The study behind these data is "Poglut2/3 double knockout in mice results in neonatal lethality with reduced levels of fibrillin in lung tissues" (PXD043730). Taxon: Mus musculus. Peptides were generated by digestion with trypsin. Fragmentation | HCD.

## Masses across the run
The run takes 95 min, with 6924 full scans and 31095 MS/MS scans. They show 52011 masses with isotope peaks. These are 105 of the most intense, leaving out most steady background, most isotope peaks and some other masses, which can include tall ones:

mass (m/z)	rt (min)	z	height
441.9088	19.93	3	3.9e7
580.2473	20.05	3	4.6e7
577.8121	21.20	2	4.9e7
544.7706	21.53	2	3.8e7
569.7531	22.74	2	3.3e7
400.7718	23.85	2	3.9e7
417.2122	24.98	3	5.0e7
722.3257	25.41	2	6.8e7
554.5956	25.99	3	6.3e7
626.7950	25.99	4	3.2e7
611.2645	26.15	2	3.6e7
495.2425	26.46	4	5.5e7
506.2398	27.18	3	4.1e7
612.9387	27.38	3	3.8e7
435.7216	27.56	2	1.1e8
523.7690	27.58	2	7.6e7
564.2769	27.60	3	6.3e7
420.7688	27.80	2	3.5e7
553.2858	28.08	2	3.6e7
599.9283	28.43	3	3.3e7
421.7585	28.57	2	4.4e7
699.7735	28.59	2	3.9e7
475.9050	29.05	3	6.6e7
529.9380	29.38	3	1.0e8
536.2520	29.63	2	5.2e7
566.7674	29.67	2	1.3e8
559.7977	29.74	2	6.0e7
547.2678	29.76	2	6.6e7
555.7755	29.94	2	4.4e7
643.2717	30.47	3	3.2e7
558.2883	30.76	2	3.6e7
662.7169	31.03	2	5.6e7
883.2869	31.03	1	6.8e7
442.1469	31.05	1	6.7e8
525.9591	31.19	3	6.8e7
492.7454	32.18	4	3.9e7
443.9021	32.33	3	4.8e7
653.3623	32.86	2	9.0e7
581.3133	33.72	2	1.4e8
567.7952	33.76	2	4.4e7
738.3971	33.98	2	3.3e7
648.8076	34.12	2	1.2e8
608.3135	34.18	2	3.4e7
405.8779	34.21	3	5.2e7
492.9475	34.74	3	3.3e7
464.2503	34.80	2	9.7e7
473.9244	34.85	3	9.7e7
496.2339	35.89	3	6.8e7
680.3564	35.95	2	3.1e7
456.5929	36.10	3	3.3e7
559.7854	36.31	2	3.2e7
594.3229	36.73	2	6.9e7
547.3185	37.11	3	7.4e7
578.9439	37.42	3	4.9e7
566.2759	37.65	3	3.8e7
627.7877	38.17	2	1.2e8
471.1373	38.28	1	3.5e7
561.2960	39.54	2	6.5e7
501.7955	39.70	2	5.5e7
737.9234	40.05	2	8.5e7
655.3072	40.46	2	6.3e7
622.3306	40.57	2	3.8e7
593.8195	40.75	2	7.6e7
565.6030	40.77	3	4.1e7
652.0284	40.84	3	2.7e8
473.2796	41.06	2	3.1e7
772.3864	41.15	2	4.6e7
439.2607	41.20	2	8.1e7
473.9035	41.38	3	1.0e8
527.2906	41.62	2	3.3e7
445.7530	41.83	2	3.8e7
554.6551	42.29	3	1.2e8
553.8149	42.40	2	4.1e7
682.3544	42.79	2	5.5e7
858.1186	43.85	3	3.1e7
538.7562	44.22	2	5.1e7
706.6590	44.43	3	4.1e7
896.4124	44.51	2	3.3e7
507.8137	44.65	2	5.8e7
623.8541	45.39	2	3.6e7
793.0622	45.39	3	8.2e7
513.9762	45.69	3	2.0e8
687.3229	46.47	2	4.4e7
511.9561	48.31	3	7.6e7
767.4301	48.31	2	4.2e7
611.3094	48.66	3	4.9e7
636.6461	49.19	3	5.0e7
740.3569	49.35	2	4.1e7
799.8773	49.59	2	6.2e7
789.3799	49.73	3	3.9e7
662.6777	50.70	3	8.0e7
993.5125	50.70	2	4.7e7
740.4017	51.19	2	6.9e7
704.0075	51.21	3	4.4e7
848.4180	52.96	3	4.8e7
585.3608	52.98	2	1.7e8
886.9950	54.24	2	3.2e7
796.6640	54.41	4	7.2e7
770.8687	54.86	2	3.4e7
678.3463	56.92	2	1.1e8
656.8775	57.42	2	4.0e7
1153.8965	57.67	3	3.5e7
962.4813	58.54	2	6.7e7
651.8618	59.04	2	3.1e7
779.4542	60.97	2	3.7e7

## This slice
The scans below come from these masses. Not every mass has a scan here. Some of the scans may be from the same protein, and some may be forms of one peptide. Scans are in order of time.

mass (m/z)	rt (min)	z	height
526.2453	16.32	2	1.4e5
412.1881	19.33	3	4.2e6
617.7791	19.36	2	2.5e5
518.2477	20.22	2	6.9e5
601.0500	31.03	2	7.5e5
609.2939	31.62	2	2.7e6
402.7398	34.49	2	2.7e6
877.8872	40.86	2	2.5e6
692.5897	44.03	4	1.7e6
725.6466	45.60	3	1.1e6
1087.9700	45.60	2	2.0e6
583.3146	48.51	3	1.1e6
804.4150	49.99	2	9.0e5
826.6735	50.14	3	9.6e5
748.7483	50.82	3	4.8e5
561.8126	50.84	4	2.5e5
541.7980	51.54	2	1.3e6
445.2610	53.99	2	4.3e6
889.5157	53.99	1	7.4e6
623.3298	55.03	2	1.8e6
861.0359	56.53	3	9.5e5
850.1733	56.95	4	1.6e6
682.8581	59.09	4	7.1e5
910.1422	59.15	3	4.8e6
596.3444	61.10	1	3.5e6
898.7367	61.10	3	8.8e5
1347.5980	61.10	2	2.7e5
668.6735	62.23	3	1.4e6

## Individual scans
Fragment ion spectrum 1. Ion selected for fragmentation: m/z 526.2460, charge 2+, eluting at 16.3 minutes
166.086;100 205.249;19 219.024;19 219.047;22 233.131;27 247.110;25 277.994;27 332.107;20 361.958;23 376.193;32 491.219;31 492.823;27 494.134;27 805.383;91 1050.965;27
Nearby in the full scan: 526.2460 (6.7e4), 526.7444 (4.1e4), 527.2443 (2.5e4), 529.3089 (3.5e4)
What it could be:
1. VM[Oxidation]SNLDSNR (90%)
Fragment assignments:
- 247.110: b2
- 376.193: y3
- 491.219: y4
- 805.383: y7

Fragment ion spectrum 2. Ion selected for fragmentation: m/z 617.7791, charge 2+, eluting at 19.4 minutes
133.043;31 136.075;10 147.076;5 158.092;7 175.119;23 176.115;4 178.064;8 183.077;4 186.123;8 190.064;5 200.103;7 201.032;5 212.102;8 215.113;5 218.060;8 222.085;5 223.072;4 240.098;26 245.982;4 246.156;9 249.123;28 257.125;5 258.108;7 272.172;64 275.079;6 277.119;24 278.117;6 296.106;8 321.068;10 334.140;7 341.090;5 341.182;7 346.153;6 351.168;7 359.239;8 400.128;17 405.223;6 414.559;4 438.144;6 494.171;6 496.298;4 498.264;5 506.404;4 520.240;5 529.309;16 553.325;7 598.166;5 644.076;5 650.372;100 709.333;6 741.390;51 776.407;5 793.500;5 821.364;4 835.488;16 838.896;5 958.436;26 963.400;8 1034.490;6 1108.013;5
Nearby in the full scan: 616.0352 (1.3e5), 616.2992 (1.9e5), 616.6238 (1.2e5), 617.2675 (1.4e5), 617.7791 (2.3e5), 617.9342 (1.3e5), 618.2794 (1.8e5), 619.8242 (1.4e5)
What it could be:
1. FEGC[Carbamidomethyl]PDKEPR (99%)
Fragment assignments:
- 133.043: imm C(cam)
- 158.092: y1-NH3
- 175.119: y1
- 249.123: a2
- 272.172: y2
- 277.119: b2
- 334.140: b3
- 341.182: int PDK
- 494.171: b4
- 529.309: y4
- 741.390: y6
- 958.436: y8

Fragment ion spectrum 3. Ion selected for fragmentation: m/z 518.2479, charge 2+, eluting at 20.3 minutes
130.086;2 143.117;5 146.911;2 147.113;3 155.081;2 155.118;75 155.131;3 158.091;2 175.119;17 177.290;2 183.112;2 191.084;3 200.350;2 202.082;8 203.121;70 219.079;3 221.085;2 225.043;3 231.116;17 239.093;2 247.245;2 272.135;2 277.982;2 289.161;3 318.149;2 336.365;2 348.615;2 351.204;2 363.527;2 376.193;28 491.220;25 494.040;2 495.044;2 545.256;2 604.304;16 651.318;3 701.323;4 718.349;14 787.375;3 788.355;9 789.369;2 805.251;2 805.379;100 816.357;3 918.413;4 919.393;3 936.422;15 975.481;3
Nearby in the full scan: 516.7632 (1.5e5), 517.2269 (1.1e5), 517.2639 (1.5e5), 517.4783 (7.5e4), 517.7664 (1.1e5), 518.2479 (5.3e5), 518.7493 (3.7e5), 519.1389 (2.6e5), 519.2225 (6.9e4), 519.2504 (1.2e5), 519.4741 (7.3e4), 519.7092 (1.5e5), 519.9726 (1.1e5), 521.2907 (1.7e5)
Relative to scan 1, this peptide measures about 16.00 Da lighter. Recurring here: scan 1's y3, y4 and y7. Shifted by that mass: scan 1's b2 to 231.116.
What it could be:
1. VMSNLDSNR (99%)
Fragment assignments:
- 158.091: y1-NH3
- 175.119: y1
- 191.084: int MS-CO
- 202.082: int SN
- 203.121: a2
- 219.079: int MS
- 231.116: b2
- 272.135: y2-NH3
- 289.161: y2
- 318.149: b3
- 376.193: y3
- 491.220: y4
- 604.304: y5
- 701.323: y6-NH3
- 718.349: y6
- 787.375: y7-H2O
- 788.355: y7-NH3
- 805.379: y7
- 918.413: y8-H2O
- 919.393: y8-NH3
- 936.422: y8

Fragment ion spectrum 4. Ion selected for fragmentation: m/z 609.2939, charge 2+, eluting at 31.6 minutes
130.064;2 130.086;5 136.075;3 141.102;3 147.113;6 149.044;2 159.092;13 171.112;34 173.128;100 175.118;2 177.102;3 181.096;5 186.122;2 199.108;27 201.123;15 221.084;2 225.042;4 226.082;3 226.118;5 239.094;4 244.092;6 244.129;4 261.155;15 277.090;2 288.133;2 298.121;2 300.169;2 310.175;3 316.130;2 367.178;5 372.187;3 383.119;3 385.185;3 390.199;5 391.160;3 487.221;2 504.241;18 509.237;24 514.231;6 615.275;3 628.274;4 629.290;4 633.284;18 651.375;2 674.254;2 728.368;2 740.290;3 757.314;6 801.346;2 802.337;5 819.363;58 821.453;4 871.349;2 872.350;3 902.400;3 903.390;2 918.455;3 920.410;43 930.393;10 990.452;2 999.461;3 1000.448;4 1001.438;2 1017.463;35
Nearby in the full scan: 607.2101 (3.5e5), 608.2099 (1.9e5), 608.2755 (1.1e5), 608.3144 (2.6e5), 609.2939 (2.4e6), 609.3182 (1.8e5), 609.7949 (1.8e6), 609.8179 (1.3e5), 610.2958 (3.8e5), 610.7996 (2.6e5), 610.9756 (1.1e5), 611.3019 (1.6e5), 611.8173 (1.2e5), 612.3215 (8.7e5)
What it could be:
1. SLPTWENENK (99%)
Fragment assignments:
- 130.086: y1-NH3
- 147.113: y1
- 159.092: imm W
- 171.112: int PT-CO
- 173.128: a2
- 181.096: int PT-H2O
- 199.108: int PT
- 201.123: b2
- 226.082: int EN-H2O
- 244.092: int EN
- 244.129: y2-NH3
- 261.155: y2
- 288.133: int TW
- 298.121: int WE-H2O
- 316.130: int WE
- 367.178: int PTW-H2O
- 372.187: y3-H2O
- 385.185: int PTW
- 390.199: y3
- 504.241: y4
- 509.237: y8++
- 514.231: int PTWE
- 615.275: y5-H2O
- 628.274: int PTWEN
- 633.284: y5
- 757.314: int PTWENE
- 801.346: y6-H2O
- 802.337: y6-NH3
- 819.363: y6
- 902.400: y7-H2O
- 903.390: y7-NH3
- 920.410: y7
- 999.461: y8-H2O
- 1017.463: y8

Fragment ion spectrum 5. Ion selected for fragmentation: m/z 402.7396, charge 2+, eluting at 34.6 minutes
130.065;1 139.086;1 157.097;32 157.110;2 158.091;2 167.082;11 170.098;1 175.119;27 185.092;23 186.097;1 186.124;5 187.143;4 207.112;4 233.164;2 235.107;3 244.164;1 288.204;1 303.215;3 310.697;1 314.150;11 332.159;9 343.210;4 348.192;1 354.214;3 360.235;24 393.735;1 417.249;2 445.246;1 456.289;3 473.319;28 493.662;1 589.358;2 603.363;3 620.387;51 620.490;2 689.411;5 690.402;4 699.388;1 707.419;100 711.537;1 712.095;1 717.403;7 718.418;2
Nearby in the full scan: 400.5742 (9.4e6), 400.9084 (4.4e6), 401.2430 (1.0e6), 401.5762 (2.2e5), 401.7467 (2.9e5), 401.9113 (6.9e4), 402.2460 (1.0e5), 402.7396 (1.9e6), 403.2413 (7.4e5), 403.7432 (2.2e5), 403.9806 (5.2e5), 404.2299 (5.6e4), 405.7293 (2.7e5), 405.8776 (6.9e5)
What it could be:
1. PSFLGKR (99%)
Fragment assignments:
- 157.097: a2
- 157.110: y1-H2O
- 158.091: y1-NH3
- 167.082: b2-H2O
- 175.119: y1
- 185.092: b2
- 186.097: b2 isotope
- 186.124: int GK
- 207.112: int SF-CO
- 235.107: int SF
- 303.215: y2
- 310.697: y5++
- 314.150: b3-H2O
- 332.159: b3
- 343.210: y3-NH3
- 348.192: int SFL
- 354.214: y6++
- 360.235: y3
- 393.735: precursor-H2O++
- 417.249: a4
- 445.246: b4
- 456.289: y4-NH3
- 473.319: y4
- 603.363: y5-NH3
- 620.387: y5
- 689.411: y6-H2O
- 707.419: y6

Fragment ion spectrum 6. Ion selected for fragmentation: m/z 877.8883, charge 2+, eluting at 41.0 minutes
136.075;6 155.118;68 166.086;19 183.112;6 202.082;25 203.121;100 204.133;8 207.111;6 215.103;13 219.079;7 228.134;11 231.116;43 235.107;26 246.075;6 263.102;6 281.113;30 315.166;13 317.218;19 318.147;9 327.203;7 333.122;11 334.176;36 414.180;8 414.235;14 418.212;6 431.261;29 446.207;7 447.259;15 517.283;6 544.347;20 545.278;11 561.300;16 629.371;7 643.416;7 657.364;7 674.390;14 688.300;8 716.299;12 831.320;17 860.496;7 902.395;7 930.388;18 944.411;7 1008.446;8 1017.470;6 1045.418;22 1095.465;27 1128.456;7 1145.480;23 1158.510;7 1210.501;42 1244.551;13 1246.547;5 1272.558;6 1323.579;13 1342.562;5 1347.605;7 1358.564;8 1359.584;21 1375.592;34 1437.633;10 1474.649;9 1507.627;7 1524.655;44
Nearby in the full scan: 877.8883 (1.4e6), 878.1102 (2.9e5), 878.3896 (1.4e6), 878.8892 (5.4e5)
Relative to scan 3, the neutral mass is about 719.28 Da heavier. Shared peaks include scan 3's b2 and b3. Moved by the same mass: scan 3's y2 to 1008.446 (y8 here), y3 to 1095.465 (y9 here), y4 to 1210.501 (y10 here), y5 to 1323.579 (y11 here), y6 to 1437.633 (y12 here).
What it could be:
1. VMSNLDSNRDNEVDF (99%)
Fragment assignments:
- 166.086: y1
- 202.082: int SN
- 203.121: a2
- 215.103: int VD
- 219.079: int MS
- 228.134: int NL
- 231.116: b2
- 263.102: y2-H2O
- 281.113: y2
- 315.166: int SNL
- 318.147: b3
- 333.122: int MSN
- 414.180: b4-H2O
- 446.207: int MSNL
- 517.283: a5
- 545.278: b5
- 688.300: b12++
- 1008.446: y8
- 1017.470: b9
- 1095.465: y9
- 1210.501: y10
- 1246.547: b11
- 1323.579: y11
- 1358.564: b12-NH3
- 1375.592: b12
- 1437.633: y12
- 1474.649: b13
- 1507.627: y13-NH3
- 1524.655: y13

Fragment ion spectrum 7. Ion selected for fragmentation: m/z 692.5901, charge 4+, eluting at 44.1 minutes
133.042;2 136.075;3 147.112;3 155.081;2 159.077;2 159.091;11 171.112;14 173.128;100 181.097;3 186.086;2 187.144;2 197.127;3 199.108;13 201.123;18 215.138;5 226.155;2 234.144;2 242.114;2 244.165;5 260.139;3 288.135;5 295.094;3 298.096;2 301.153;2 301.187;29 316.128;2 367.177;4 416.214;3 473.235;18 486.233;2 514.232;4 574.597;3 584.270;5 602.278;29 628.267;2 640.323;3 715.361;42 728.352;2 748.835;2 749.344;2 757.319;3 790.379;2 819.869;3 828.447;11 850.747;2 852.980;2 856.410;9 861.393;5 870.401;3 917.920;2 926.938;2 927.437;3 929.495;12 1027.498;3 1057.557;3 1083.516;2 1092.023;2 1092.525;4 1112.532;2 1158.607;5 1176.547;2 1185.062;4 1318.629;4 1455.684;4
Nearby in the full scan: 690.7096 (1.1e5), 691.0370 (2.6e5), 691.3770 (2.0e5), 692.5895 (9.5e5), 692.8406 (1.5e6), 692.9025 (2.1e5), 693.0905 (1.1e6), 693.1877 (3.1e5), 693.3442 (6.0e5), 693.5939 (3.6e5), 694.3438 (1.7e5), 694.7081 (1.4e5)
What it could be:
1. SLPTWENENKIHC[Carbamidomethyl]TQTLLEGDGPK (99%)
Fragment assignments:
- 133.042: imm C(cam)
- 147.112: y1
- 155.081: int GP
- 159.091: imm W
- 171.112: int PT-CO
- 173.128: a2
- 181.097: int PT-H2O
- 187.144: int TL-CO
- 197.127: int TL-H2O
- 199.108: int PT
- 201.123: b2
- 215.138: int TL
- 226.155: y2-H2O
- 244.165: y2
- 260.139: int TW-CO
- 288.135: int TW
- 298.096: int HC[Carbamidomethyl]
- 301.187: y3
- 316.128: int WE
- 416.214: y4
- 473.235: y5
- 486.233: int NENK
- 514.232: int PTWE
- 584.270: y6-H2O
- 602.278: y6
- 628.267: int PTWEN
- 715.361: y7
- 728.352: y13++
- 757.319: int PTWENE
- 790.379: y20+++
- 828.447: y8
- 856.410: y22+++
- 929.495: y9
- 1027.498: y18++
- 1057.557: y10
- 1092.023: y19++
- 1092.525: y19++ isotope
- 1158.607: y11
- 1185.062: y20++
- 1318.629: y12
- 1455.684: y13

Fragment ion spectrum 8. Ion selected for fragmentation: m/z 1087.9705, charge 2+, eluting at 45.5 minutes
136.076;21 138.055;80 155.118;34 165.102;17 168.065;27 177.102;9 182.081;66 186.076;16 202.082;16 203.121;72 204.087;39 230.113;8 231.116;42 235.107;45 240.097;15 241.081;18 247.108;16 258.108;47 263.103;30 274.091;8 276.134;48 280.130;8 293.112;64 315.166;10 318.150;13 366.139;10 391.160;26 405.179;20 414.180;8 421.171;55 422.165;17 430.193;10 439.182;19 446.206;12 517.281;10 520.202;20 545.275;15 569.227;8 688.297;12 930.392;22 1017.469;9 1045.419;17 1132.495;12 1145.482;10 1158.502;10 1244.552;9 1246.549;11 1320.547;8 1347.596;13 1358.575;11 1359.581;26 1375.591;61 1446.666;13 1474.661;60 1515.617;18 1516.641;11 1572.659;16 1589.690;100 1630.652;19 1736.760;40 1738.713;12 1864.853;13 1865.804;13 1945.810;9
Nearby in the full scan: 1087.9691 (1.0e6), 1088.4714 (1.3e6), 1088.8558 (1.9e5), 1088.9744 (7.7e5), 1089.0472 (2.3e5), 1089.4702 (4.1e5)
Against scan 6, the neutral mass is about 420.16 Da heavier. Shared peaks include scan 6's b2, b3, b5, b9, b11, b12, b12++ and b13. Moved by the same mass: scan 6's y9 to 1515.617 (y12 here), y10 to 1630.652 (y13 here).
What it could be:
1. VMSNLDSNRDNEVDFQEY (99%)
Fragment assignments:
- 136.076: imm Y
- 182.081: y1
- 202.082: int SN
- 203.121: a2
- 230.113: int QE-CO
- 231.116: b2
- 235.107: int DF-CO
- 240.097: int QE-H2O
- 258.108: int QE
- 263.103: int DF
- 276.134: int FQ
- 293.112: y2-H2O
- 315.166: int SNL
- 318.150: b3
- 391.160: int DFQ
- 405.179: int FQE
- 414.180: b4-H2O
- 421.171: y3-H2O
- 430.193: int SNLD
- 439.182: y3
- 446.206: int MSNL
- 517.281: a5
- 520.202: int DFQE
- 545.275: b5
- 569.227: y4-NH3
- 688.297: b12++
- 1017.469: b9
- 1132.495: b10
- 1246.549: b11
- 1347.596: a12
- 1358.575: b12-NH3
- 1375.591: b12
- 1446.666: a13
- 1474.661: b13
- 1515.617: y12
- 1572.659: b14-NH3
- 1589.690: b14
- 1630.652: y13
- 1736.760: b15

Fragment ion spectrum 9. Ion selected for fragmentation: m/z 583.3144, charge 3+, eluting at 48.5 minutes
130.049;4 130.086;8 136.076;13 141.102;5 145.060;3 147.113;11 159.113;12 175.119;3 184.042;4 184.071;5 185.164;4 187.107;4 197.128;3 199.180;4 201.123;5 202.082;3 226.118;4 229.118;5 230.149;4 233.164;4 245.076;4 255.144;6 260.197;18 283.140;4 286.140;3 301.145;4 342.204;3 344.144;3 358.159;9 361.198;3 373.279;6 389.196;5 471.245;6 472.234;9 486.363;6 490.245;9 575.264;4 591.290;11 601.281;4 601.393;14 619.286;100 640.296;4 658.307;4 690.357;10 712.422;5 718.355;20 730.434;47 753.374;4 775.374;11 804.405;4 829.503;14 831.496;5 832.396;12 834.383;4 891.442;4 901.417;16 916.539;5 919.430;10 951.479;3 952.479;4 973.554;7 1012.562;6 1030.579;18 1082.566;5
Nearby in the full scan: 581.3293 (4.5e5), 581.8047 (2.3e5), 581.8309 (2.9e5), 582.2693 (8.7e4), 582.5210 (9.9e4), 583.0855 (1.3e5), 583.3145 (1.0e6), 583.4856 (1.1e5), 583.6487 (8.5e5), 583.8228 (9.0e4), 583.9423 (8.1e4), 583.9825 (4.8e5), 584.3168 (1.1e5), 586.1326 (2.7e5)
What it could be:
1. RTMTEVGGSVEDLILK (99%)
Fragment assignments:
- 130.086: y1-NH3
- 145.060: int GS
- 147.113: y1
- 159.113: int SV-CO
- 184.071: int GGS-H2O
- 187.107: int SV
- 201.123: int EV-CO
- 202.082: int GGS
- 229.118: int EV
- 245.076: int ED
- 260.197: y2
- 286.140: int EVG
- 301.145: b5-H2O++
- 342.204: int DLI
- 344.144: int VED
- 358.159: int EDL
- 361.198: a3
- 373.279: y3
- 389.196: b3
- 471.245: int EDLI
- 472.234: b4-H2O
- 486.363: y4
- 490.245: b4
- 591.290: a5
- 601.281: b5-H2O
- 601.393: y5
- 619.286: b5
- 690.357: a6
- 712.422: y6-H2O
- 718.355: b6
- 730.434: y6
- 775.374: b7
- 804.405: a8
- 829.503: y7
- 832.396: b8
- 901.417: b9-H2O
- 916.539: y8
- 919.430: b9
- 973.554: y9
- 1012.562: y10-H2O
- 1030.579: y10

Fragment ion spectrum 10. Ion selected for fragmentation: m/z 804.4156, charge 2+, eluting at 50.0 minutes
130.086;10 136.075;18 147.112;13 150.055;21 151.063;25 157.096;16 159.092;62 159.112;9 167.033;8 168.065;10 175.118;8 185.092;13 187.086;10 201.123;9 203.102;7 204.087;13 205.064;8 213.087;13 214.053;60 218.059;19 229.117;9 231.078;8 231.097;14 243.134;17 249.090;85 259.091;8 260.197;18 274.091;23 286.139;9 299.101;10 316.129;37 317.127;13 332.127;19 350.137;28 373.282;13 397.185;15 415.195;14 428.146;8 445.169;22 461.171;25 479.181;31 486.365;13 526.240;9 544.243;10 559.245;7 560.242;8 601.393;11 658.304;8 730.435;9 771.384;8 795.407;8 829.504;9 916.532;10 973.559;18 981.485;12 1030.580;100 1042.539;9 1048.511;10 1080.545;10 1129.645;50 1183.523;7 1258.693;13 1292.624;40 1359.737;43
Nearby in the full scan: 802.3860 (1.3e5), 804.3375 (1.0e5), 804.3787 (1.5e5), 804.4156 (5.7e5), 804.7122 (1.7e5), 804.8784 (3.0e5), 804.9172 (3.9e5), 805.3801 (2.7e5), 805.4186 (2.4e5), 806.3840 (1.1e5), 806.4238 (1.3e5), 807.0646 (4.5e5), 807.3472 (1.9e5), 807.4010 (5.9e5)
Relative to scan 9, the neutral mass is about 140.10 Da lighter. The peaks in common include that scan's y3, y4, y5, y6, y7, y8, y9 and y10. Shifted by that mass: scan 9's b3 to 249.090 (b2 here), b4 to 350.137 (b3 here), b5 to 479.181 (b4 here).
What it could be:
1. TM[Oxidation]TEVGGSVEDLILK (99%)
Fragment assignments:
- 130.086: y1-NH3
- 147.112: y1
- 157.096: int VG
- 185.092: b2-CH4SO
- 201.123: int EV-CO
- 203.102: int TE-CO
- 213.087: int TE-H2O
- 229.117: int EV
- 231.078: b2-H2O
- 231.097: int TE
- 249.090: b2
- 260.197: y2
- 286.139: b3-CH4SO
- 332.127: b3-H2O
- 350.137: b3
- 373.282: y3
- 461.171: b4-H2O
- 479.181: b4
- 486.365: y4
- 560.242: b5-H2O
- 601.393: y5
- 730.435: y6
- 795.407: precursor-H2O++
- 829.504: y7
- 916.532: y8
- 973.559: y9
- 1030.580: y10
- 1129.645: y11
- 1258.693: y12
- 1359.737: y13

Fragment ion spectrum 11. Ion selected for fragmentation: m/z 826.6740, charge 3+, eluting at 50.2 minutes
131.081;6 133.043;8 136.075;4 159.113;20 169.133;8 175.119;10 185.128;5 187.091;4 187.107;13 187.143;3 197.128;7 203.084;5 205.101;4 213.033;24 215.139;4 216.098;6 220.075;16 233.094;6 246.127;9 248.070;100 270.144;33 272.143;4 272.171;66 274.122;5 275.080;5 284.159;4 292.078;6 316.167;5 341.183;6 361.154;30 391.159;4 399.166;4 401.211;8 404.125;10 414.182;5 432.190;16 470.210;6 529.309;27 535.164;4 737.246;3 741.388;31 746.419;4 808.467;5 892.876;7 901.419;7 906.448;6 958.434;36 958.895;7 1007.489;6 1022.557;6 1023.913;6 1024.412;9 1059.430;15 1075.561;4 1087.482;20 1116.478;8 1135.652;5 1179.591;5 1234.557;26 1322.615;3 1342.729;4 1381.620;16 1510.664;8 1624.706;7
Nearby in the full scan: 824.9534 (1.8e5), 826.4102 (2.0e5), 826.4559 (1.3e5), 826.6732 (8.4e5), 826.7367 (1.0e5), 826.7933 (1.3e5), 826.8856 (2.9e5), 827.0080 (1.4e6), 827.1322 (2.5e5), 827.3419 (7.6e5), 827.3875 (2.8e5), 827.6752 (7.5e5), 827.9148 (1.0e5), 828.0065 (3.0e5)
Relative to scan 2, the neutral mass is about 1243.46 Da heavier. Shared peaks include that scan's y1, y2, y4, y6 and y8.
What it could be:
1. SC[Carbamidomethyl]IAMMC[Carbamidomethyl]NEFFEGC[Carbamidomethyl]PDKEPR (99%)
Fragment assignments:
- 133.043: imm C(cam)
- 175.119: y1
- 185.128: int IA
- 203.084: int AM
- 220.075: a2
- 246.127: int C[Carbamidomethyl]I-CO
- 248.070: b2
- 272.171: y2
- 274.122: int C[Carbamidomethyl]I
- 275.080: int C[Carbamidomethyl]N
- 292.078: int MC[Carbamidomethyl]
- 316.167: int IAM
- 341.183: int PDK
- 361.154: b3
- 391.159: int NEF
- 401.211: y3
- 404.125: int C[Carbamidomethyl]NE
- 414.182: b4-H2O
- 432.190: b4
- 529.309: y4
- 535.164: int MC[Carbamidomethyl]NE
- 741.388: y6
- 892.876: y14++
- 901.419: y7
- 958.434: y8
- 1023.913: y16++
- 1024.412: y16++ isotope
- 1059.430: y17++
- 1087.482: y9
- 1234.557: y10
- 1381.620: y11
- 1510.664: y12
- 1624.706: y13

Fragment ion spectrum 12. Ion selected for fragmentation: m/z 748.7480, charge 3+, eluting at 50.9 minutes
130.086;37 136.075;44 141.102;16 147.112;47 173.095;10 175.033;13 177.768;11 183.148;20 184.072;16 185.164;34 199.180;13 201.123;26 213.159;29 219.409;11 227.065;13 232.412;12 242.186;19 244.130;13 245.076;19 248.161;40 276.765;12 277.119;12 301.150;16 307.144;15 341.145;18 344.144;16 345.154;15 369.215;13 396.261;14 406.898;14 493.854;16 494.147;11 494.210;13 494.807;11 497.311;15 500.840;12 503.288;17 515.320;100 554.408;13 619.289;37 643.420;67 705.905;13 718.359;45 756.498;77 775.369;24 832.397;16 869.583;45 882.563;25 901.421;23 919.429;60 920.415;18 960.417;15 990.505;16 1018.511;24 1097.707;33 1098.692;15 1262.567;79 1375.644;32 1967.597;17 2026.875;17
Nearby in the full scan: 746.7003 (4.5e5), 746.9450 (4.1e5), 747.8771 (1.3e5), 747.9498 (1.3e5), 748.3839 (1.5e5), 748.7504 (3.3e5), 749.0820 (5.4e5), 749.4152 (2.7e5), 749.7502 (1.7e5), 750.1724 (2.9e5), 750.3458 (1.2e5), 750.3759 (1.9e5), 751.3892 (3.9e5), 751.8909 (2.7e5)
Against scan 9, the neutral mass is about 496.30 Da heavier. The peaks in common include that scan's b5, b6, b7, b8, b9 and y1. Shifted by that mass: scan 9's y2 to 756.498 (y7 here), y3 to 869.583 (y8 here), y5 to 1097.707 (y10 here).
What it could be:
1. RTMTEVGGSVEDLILKGPITK (99%)
Fragment assignments:
- 130.086: y1-NH3
- 147.112: y1
- 227.065: int ED-H2O
- 242.186: int LK
- 244.130: int GSV
- 245.076: int ED
- 248.161: y2
- 301.150: int VGGS
- 344.144: int VED
- 369.215: int GPIT
- 396.261: int LKGP
- 497.311: y5-H2O
- 515.320: y5
- 619.289: b5
- 643.420: y6
- 718.359: b6
- 756.498: y7
- 775.369: b7
- 832.397: b8
- 869.583: y8
- 901.421: b9-H2O
- 919.429: b9
- 990.505: a10
- 1018.511: b10
- 1097.707: y10
- 1262.567: b12
- 1375.644: b13

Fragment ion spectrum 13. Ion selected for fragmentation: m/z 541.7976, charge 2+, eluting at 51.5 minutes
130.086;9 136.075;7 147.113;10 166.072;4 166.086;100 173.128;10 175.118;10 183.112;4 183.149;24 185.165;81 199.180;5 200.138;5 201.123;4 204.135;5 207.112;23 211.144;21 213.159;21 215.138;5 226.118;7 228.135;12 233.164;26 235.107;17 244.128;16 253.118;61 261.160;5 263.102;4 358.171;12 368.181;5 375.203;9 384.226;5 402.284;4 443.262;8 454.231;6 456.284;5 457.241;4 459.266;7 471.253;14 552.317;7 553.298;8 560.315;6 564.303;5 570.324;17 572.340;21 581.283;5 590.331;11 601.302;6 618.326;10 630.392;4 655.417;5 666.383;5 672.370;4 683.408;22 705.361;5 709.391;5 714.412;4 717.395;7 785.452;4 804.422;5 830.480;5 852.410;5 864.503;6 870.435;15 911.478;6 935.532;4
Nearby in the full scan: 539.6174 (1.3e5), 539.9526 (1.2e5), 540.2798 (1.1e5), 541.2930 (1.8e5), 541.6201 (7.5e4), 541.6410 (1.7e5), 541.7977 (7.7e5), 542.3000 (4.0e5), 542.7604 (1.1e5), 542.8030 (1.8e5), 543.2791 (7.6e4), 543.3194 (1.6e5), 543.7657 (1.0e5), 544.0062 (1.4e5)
What it could be:
1. LVDKNIFSF (99%)
Fragment assignments:
- 166.086: y1
- 185.165: a2
- 200.138: int NI-CO
- 213.159: b2
- 228.135: int NI
- 233.164: int IF-CO
- 235.107: y2-H2O
- 244.128: int DK
- 253.118: y2
- 261.160: int IF
- 358.171: int DKN
- 375.203: int NIF
- 456.284: b4
- 457.241: int VDKN
- 471.253: int DKNI
- 552.317: b5-H2O
- 553.298: b5-NH3
- 570.324: b5
- 655.417: a6
- 666.383: b6-NH3
- 683.408: b6
- 830.480: b7
- 870.435: y7

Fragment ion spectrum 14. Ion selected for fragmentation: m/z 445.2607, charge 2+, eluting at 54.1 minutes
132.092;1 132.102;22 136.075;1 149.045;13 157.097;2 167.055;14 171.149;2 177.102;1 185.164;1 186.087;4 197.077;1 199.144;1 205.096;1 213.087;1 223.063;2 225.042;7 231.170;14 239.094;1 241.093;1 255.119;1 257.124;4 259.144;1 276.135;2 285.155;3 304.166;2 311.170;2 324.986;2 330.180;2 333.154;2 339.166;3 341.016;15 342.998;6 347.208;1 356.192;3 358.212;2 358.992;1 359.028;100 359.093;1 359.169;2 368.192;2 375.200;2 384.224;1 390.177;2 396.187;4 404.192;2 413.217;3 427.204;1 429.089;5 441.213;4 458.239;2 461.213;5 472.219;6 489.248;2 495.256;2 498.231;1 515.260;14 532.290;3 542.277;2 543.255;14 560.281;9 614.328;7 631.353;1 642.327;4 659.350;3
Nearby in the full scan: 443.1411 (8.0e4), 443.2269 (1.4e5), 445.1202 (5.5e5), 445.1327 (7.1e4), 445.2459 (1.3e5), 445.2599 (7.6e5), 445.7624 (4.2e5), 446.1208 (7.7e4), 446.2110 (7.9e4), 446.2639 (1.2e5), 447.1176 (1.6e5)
What it could be:
1. VGFANAVVL (99%)
Fragment assignments:
- 132.102: y1
- 157.097: b2
- 231.170: y2
- 257.124: int ANA
- 276.135: int GFA
- 285.155: int NAV
- 304.166: b3
- 333.154: int FAN
- 347.208: a4
- 356.192: int ANAV
- 375.200: b4
- 384.224: int NAVV
- 390.177: int GFAN
- 404.192: int FANA
- 472.219: b5-NH3
- 489.248: b5
- 532.290: a6
- 542.277: b6-H2O
- 543.255: b6-NH3
- 560.281: b6
- 631.353: a7
- 642.327: b7-NH3
- 659.350: b7

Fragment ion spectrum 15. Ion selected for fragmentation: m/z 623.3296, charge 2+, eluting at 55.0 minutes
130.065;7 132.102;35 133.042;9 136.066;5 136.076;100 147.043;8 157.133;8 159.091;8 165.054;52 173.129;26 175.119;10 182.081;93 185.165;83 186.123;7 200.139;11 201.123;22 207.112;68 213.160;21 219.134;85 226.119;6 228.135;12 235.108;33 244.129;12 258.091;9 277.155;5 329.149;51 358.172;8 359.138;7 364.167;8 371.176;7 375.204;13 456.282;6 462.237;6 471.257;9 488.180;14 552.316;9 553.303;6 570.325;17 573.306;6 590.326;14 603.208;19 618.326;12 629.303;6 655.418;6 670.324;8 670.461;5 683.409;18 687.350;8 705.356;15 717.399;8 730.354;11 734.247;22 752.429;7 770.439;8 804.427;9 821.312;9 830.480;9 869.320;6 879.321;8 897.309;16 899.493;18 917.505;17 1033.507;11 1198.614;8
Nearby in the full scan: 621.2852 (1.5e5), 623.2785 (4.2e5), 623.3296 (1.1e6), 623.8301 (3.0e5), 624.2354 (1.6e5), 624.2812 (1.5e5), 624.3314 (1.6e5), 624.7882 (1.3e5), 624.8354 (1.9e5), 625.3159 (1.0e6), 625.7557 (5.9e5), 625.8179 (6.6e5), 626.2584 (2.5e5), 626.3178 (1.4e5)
Compared with scan 13, this peptide measures about 163.06 Da heavier. The peaks in common include scan 13's b2, b4, b5, b6 and b7. Shifted by that mass: scan 13's y1 to 329.149 (y2 here), y7 to 1033.507 (y8 here).
What it could be:
1. LVDKNIFSFY (99%)
Fragment assignments:
- 136.076: imm Y
- 182.081: y1
- 185.165: a2
- 213.160: b2
- 277.155: b5-NH3++
- 329.149: y2
- 358.172: int DKN
- 375.204: int NIF
- 456.282: b4
- 462.237: int NIFS
- 471.257: int DKNI
- 552.316: b5-H2O
- 553.303: b5-NH3
- 570.325: b5
- 655.418: a6
- 683.409: b6
- 830.480: b7
- 899.493: b8-H2O
- 917.505: b8
- 1033.507: y8

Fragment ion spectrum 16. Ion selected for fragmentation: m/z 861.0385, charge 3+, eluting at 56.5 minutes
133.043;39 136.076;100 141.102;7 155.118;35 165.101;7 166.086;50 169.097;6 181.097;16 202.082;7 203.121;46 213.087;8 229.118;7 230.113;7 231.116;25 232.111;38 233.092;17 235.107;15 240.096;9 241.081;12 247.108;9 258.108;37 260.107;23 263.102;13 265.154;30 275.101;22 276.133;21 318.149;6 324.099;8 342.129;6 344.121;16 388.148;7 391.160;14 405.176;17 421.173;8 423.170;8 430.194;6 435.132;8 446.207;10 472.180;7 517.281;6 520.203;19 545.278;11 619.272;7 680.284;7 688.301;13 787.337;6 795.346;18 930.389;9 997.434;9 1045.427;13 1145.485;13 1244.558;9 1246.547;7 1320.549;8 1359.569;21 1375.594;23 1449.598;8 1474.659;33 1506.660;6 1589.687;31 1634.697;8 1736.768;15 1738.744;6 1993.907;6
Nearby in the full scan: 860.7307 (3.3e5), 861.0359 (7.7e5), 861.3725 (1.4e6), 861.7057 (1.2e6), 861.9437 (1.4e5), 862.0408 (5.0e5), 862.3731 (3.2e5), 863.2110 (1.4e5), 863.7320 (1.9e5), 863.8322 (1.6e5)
Relative to scan 8, the neutral mass is about 406.17 Da heavier. Recurring here: scan 8's b3, b5, b11, b12, b12++, b13, b14 and b15.
What it could be:
1. VMSNLDSNRDNEVDFQEYC[Carbamidomethyl]VF (99%)
Fragment assignments:
- 133.043: imm C(cam)
- 136.076: imm Y
- 166.086: y1
- 202.082: int SN
- 203.121: a2
- 229.118: int LD
- 230.113: int QE-CO
- 231.116: b2
- 232.111: int C[Carbamidomethyl]V-CO
- 235.107: int DF-CO
- 240.096: int QE-H2O
- 258.108: int QE
- 260.107: int C[Carbamidomethyl]V
- 263.102: int DF
- 265.154: y2
- 276.133: int FQ
- 318.149: b3
- 324.099: int YC[Carbamidomethyl]
- 391.160: int DFQ
- 405.176: int FQE
- 421.173: int QEY
- 423.170: int YC[Carbamidomethyl]V
- 430.194: int SNLD
- 446.207: int MSNL
- 517.281: a5
- 520.203: int DFQE
- 545.278: b5
- 688.301: b12++
- 795.346: b14++
- 997.434: b17++
- 1246.547: b11
- 1375.594: b12
- 1449.598: y11
- 1474.659: b13
- 1589.687: b14
- 1736.768: b15

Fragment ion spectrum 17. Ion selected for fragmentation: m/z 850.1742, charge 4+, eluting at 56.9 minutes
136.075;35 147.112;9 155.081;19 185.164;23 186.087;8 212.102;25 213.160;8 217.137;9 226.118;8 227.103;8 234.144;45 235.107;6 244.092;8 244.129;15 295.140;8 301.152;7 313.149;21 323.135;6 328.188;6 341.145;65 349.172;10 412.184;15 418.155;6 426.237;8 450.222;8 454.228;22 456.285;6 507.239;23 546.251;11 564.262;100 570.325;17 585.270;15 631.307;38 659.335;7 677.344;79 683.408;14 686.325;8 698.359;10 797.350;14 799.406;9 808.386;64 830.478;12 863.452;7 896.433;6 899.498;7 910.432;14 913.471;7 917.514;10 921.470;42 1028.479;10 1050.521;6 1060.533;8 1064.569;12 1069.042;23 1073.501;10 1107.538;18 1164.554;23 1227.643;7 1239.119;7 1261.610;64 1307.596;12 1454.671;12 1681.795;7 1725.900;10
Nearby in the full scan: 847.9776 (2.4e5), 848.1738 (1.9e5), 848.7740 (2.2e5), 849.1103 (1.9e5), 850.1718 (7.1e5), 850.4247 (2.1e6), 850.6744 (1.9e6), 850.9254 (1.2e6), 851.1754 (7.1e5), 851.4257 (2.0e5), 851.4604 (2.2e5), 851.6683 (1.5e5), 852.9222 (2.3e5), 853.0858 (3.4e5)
Relative to scan 15, the neutral mass is about 2152.02 Da heavier. Recurring here: scan 15's b2, b4, b5, b6, b7 and b8.
What it could be:
1. LVDKNIFSFYLNRDPEGQPGGELMLGGTDSK (99%)
Fragment assignments:
- 136.075: imm Y
- 147.112: y1
- 155.081: int PG
- 185.164: a2
- 186.087: int GQ
- 212.102: int PGG
- 213.160: b2
- 226.118: int QP
- 227.103: int PE
- 234.144: y2
- 235.107: int FS
- 244.092: int GGE
- 244.129: int DK
- 328.188: b3
- 341.145: int PGGE
- 349.172: y3
- 412.184: int PEGQ
- 450.222: y4
- 454.228: int PGGEL
- 456.285: b4
- 507.239: y5
- 546.251: y6-H2O
- 564.262: y6
- 570.325: b5
- 585.270: int PGGELM
- 631.307: y13++
- 659.335: y7-H2O
- 677.344: y7
- 683.408: b6
- 686.325: y14-H2O++
- 808.386: y8
- 830.478: b7
- 863.452: b14++
- 899.498: b8-H2O
- 917.514: b8
- 921.470: y9
- 1050.521: y10
- 1060.533: b18-NH3++
- 1064.569: b9
- 1069.042: b18++
- 1107.538: y11
- 1164.554: y12
- 1227.643: b10
- 1239.119: b22++
- 1261.610: y13
- 1725.900: b14

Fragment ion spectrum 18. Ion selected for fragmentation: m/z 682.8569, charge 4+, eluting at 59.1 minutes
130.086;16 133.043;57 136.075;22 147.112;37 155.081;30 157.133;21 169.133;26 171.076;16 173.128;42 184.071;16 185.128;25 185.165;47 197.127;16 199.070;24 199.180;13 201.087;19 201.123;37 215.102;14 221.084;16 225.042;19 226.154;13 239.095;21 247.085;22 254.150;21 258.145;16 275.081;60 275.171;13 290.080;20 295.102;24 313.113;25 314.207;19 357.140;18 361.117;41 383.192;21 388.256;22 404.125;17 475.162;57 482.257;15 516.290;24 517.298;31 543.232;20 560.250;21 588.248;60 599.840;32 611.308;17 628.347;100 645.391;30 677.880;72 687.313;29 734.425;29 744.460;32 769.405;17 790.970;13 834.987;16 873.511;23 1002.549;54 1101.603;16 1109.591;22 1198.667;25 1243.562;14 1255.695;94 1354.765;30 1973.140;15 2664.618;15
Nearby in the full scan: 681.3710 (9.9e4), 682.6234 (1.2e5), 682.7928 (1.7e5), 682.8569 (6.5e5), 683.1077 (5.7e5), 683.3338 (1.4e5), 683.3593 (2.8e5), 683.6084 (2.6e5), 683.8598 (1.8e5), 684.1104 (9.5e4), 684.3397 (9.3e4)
What it could be:
1. GGC[Carbamidomethyl]EAIVDTGTSLLVGPVEEVKELQK (99%)
Fragment assignments:
- 130.086: y1-NH3
- 133.043: imm C(cam)
- 147.112: y1
- 155.081: int GP
- 157.133: int AI-CO
- 169.133: int PV-CO
- 173.128: int SL-CO
- 185.128: int AI
- 197.127: int PV
- 201.087: int EA
- 201.123: int SL
- 215.102: int VD
- 247.085: a3
- 254.150: int VGP
- 258.145: y2-NH3
- 275.081: b3
- 275.171: y2
- 290.080: int C[Carbamidomethyl]E
- 314.207: int SLL
- 361.117: int C[Carbamidomethyl]EA
- 383.192: int GPVE
- 388.256: y3
- 404.125: b4
- 475.162: b5
- 517.298: y4
- 560.250: a6
- 588.248: b6
- 599.840: y10++
- 628.347: y11++
- 645.391: y5
- 677.880: y12++
- 687.313: b7
- 734.425: y13++
- 744.460: y6
- 790.970: y14++
- 873.511: y7
- 1002.549: y8
- 1101.603: y9
- 1198.667: y10
- 1243.562: b13-H2O
- 1255.695: y11
- 1354.765: y12

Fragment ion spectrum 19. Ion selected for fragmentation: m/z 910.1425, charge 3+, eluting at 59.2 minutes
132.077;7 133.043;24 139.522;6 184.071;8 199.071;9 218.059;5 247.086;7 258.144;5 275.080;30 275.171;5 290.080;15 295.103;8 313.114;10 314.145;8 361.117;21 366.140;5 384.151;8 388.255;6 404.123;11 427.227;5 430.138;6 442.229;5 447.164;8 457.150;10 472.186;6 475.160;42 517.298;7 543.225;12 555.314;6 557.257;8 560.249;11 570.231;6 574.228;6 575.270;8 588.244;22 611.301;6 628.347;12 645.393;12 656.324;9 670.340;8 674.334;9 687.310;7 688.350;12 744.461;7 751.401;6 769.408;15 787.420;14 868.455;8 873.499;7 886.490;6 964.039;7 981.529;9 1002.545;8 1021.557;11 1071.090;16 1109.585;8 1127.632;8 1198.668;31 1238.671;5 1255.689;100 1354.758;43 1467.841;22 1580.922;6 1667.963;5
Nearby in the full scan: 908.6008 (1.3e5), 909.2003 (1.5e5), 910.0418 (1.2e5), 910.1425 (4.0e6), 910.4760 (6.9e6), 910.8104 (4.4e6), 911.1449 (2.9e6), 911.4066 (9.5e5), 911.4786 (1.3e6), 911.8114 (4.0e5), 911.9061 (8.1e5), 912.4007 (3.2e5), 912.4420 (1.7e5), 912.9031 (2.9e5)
Same neutral mass as scan 18, at another charge and at about the same time. Shared peaks include scan 18's y5, y6, y7, y8, y10, y11, y11++ and y12.
What it could be:
1. GGC[Carbamidomethyl]EAIVDTGTSLLVGPVEEVKELQK (99%)
Fragment assignments:
- 133.043: imm C(cam)
- 218.059: int GC[Carbamidomethyl]
- 247.086: a3
- 258.144: y2-NH3
- 275.080: b3
- 275.171: y2
- 290.080: int C[Carbamidomethyl]E
- 361.117: int C[Carbamidomethyl]EA
- 388.255: y3
- 404.123: b4
- 447.164: a5
- 457.150: b5-H2O
- 475.160: b5
- 517.298: y4
- 560.249: a6
- 570.231: b6-H2O
- 588.244: b6
- 628.347: y11++
- 645.393: y5
- 687.310: b7
- 744.461: y6
- 873.499: y7
- 964.039: y18++
- 1002.545: y8
- 1021.557: y19++
- 1071.090: y20++
- 1127.632: y21++
- 1198.668: y10
- 1238.671: y11-NH3
- 1255.689: y11
- 1354.758: y12
- 1467.841: y13
- 1580.922: y14
- 1667.963: y15

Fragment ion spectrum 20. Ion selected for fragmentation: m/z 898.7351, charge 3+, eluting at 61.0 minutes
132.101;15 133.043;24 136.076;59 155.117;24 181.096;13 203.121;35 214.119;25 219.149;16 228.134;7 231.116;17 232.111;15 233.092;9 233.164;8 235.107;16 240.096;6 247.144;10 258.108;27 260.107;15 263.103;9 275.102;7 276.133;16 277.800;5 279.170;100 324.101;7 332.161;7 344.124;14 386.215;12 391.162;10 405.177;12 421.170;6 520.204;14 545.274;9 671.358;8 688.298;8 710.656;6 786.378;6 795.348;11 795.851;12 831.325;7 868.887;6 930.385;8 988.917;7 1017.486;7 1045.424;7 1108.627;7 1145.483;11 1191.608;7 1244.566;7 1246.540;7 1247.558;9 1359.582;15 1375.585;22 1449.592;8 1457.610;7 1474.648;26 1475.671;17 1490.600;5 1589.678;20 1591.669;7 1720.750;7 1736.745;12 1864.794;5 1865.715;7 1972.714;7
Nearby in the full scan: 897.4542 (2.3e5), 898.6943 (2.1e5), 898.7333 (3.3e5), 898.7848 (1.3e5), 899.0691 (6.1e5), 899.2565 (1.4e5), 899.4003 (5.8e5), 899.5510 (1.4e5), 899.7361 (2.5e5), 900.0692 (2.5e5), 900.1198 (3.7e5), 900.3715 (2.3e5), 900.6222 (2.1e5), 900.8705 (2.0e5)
Against scan 16, this peptide measures about 113.09 Da heavier. Shared peaks include scan 16's b5, b11, b12, b12++, b13, b14, b14++ and b15. Moved by the same mass: scan 16's y1 to 279.170 (y2 here).
What it could be:
1. VMSNLDSNRDNEVDFQEYC[Carbamidomethyl]VFL (99%)
Fragment assignments:
- 132.101: y1
- 133.043: imm C(cam)
- 136.076: imm Y
- 203.121: a2
- 219.149: int VF-CO
- 228.134: int NL
- 231.116: b2
- 232.111: int C[Carbamidomethyl]V-CO
- 235.107: int DF-CO
- 240.096: int QE-H2O
- 247.144: int VF
- 258.108: int QE
- 260.107: int C[Carbamidomethyl]V
- 263.103: int DF
- 276.133: int FQ
- 279.170: y2
- 324.101: int YC[Carbamidomethyl]
- 391.162: int DFQ
- 405.177: int FQE
- 421.170: int QEY
- 520.204: int DFQE
- 545.274: b5
- 688.298: b12++
- 795.348: b14++
- 795.851: b14++ isotope
- 868.887: b15++
- 988.917: b17-NH3++
- 1017.486: b9
- 1246.540: b11
- 1375.585: b12
- 1457.610: b13-NH3
- 1474.648: b13
- 1589.678: b14
- 1736.745: b15
- 1864.794: b16

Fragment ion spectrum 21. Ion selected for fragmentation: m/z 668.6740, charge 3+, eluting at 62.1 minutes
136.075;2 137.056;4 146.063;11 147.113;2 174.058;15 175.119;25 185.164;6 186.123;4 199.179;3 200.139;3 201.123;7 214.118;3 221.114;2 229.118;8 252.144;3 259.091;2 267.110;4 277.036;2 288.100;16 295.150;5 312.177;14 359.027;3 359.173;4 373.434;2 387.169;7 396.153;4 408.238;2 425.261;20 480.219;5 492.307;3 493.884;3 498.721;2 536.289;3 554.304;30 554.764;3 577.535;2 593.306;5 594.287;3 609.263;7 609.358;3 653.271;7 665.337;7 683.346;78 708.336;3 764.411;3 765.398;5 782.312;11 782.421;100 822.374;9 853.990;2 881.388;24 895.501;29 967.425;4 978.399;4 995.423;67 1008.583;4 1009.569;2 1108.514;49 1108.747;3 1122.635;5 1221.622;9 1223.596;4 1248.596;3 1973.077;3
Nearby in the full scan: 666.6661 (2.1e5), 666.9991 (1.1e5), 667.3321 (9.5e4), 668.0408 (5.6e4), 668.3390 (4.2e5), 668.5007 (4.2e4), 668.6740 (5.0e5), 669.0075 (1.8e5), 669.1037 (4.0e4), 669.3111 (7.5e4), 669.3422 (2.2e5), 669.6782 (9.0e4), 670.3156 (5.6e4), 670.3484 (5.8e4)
What it could be: unknown

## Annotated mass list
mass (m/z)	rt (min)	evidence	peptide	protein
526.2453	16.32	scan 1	VM[Oxidation]SNLDSNR	S100a4
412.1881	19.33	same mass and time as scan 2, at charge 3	FEGC[Carbamidomethyl]PDKEPR	S100a4
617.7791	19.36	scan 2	FEGC[Carbamidomethyl]PDKEPR	S100a4
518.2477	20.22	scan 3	VMSNLDSNR	S100a4
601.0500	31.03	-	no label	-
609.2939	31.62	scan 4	SLPTWENENK	Crabp1
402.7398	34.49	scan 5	PSFLGKR	S100a4
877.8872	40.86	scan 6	VMSNLDSNRDNEVDF	S100a4
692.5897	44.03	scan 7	SLPTWENENKIHC[Carbamidomethyl]TQTLLEGDGPK	Crabp1
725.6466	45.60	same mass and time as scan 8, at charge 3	VMSNLDSNRDNEVDFQEY	S100a4
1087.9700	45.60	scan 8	VMSNLDSNRDNEVDFQEY	S100a4
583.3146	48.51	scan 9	RTMTEVGGSVEDLILK	Ctsd
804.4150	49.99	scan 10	TM[Oxidation]TEVGGSVEDLILK	Ctsd
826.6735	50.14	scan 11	SC[Carbamidomethyl]IAMMC[Carbamidomethyl]NEFFEGC[Carbamidomethyl]PDKEPR	S100a4
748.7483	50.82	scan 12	RTMTEVGGSVEDLILKGPITK	Ctsd
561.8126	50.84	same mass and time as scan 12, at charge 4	RTMTEVGGSVEDLILKGPITK	Ctsd
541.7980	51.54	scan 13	LVDKNIFSF	Ctsd
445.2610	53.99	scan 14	VGFANAVVL	Ctsd
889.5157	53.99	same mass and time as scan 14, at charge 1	VGFANAVVL	Ctsd
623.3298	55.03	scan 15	LVDKNIFSFY	Ctsd
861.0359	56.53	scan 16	VMSNLDSNRDNEVDFQEYC[Carbamidomethyl]VF	S100a4
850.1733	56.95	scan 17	LVDKNIFSFYLNRDPEGQPGGELMLGGTDSK	Ctsd
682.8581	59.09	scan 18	GGC[Carbamidomethyl]EAIVDTGTSLLVGPVEEVKELQK	Ctsd
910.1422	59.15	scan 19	GGC[Carbamidomethyl]EAIVDTGTSLLVGPVEEVKELQK	Ctsd
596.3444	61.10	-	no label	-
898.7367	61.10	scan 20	VMSNLDSNRDNEVDFQEYC[Carbamidomethyl]VFL	S100a4
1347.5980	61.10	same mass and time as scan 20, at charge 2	VMSNLDSNRDNEVDFQEYC[Carbamidomethyl]VFL	S100a4
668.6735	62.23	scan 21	no label	-

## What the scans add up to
- Scans 1, 2, 3, 5, 6, 8, 11, 16 and 20: 8 peptides of Protein S100-A4 (S100a4, P07091). These scans cover residues 43-49 and 58-99 of its 101 residues.
- Scans 4 and 7: 2 peptides of Cellular retinoic acid-binding protein 1 (Crabp1, P62965). These scans cover residues 84-107 of its 137 residues.
- Scans 9, 10, 12, 13, 14, 15, 17, 18 and 19: 8 peptides of Cathepsin D (Ctsd, P18242). These scans cover residues 34-54, 221-251, 286-311 and 402-410 of its 410 residues.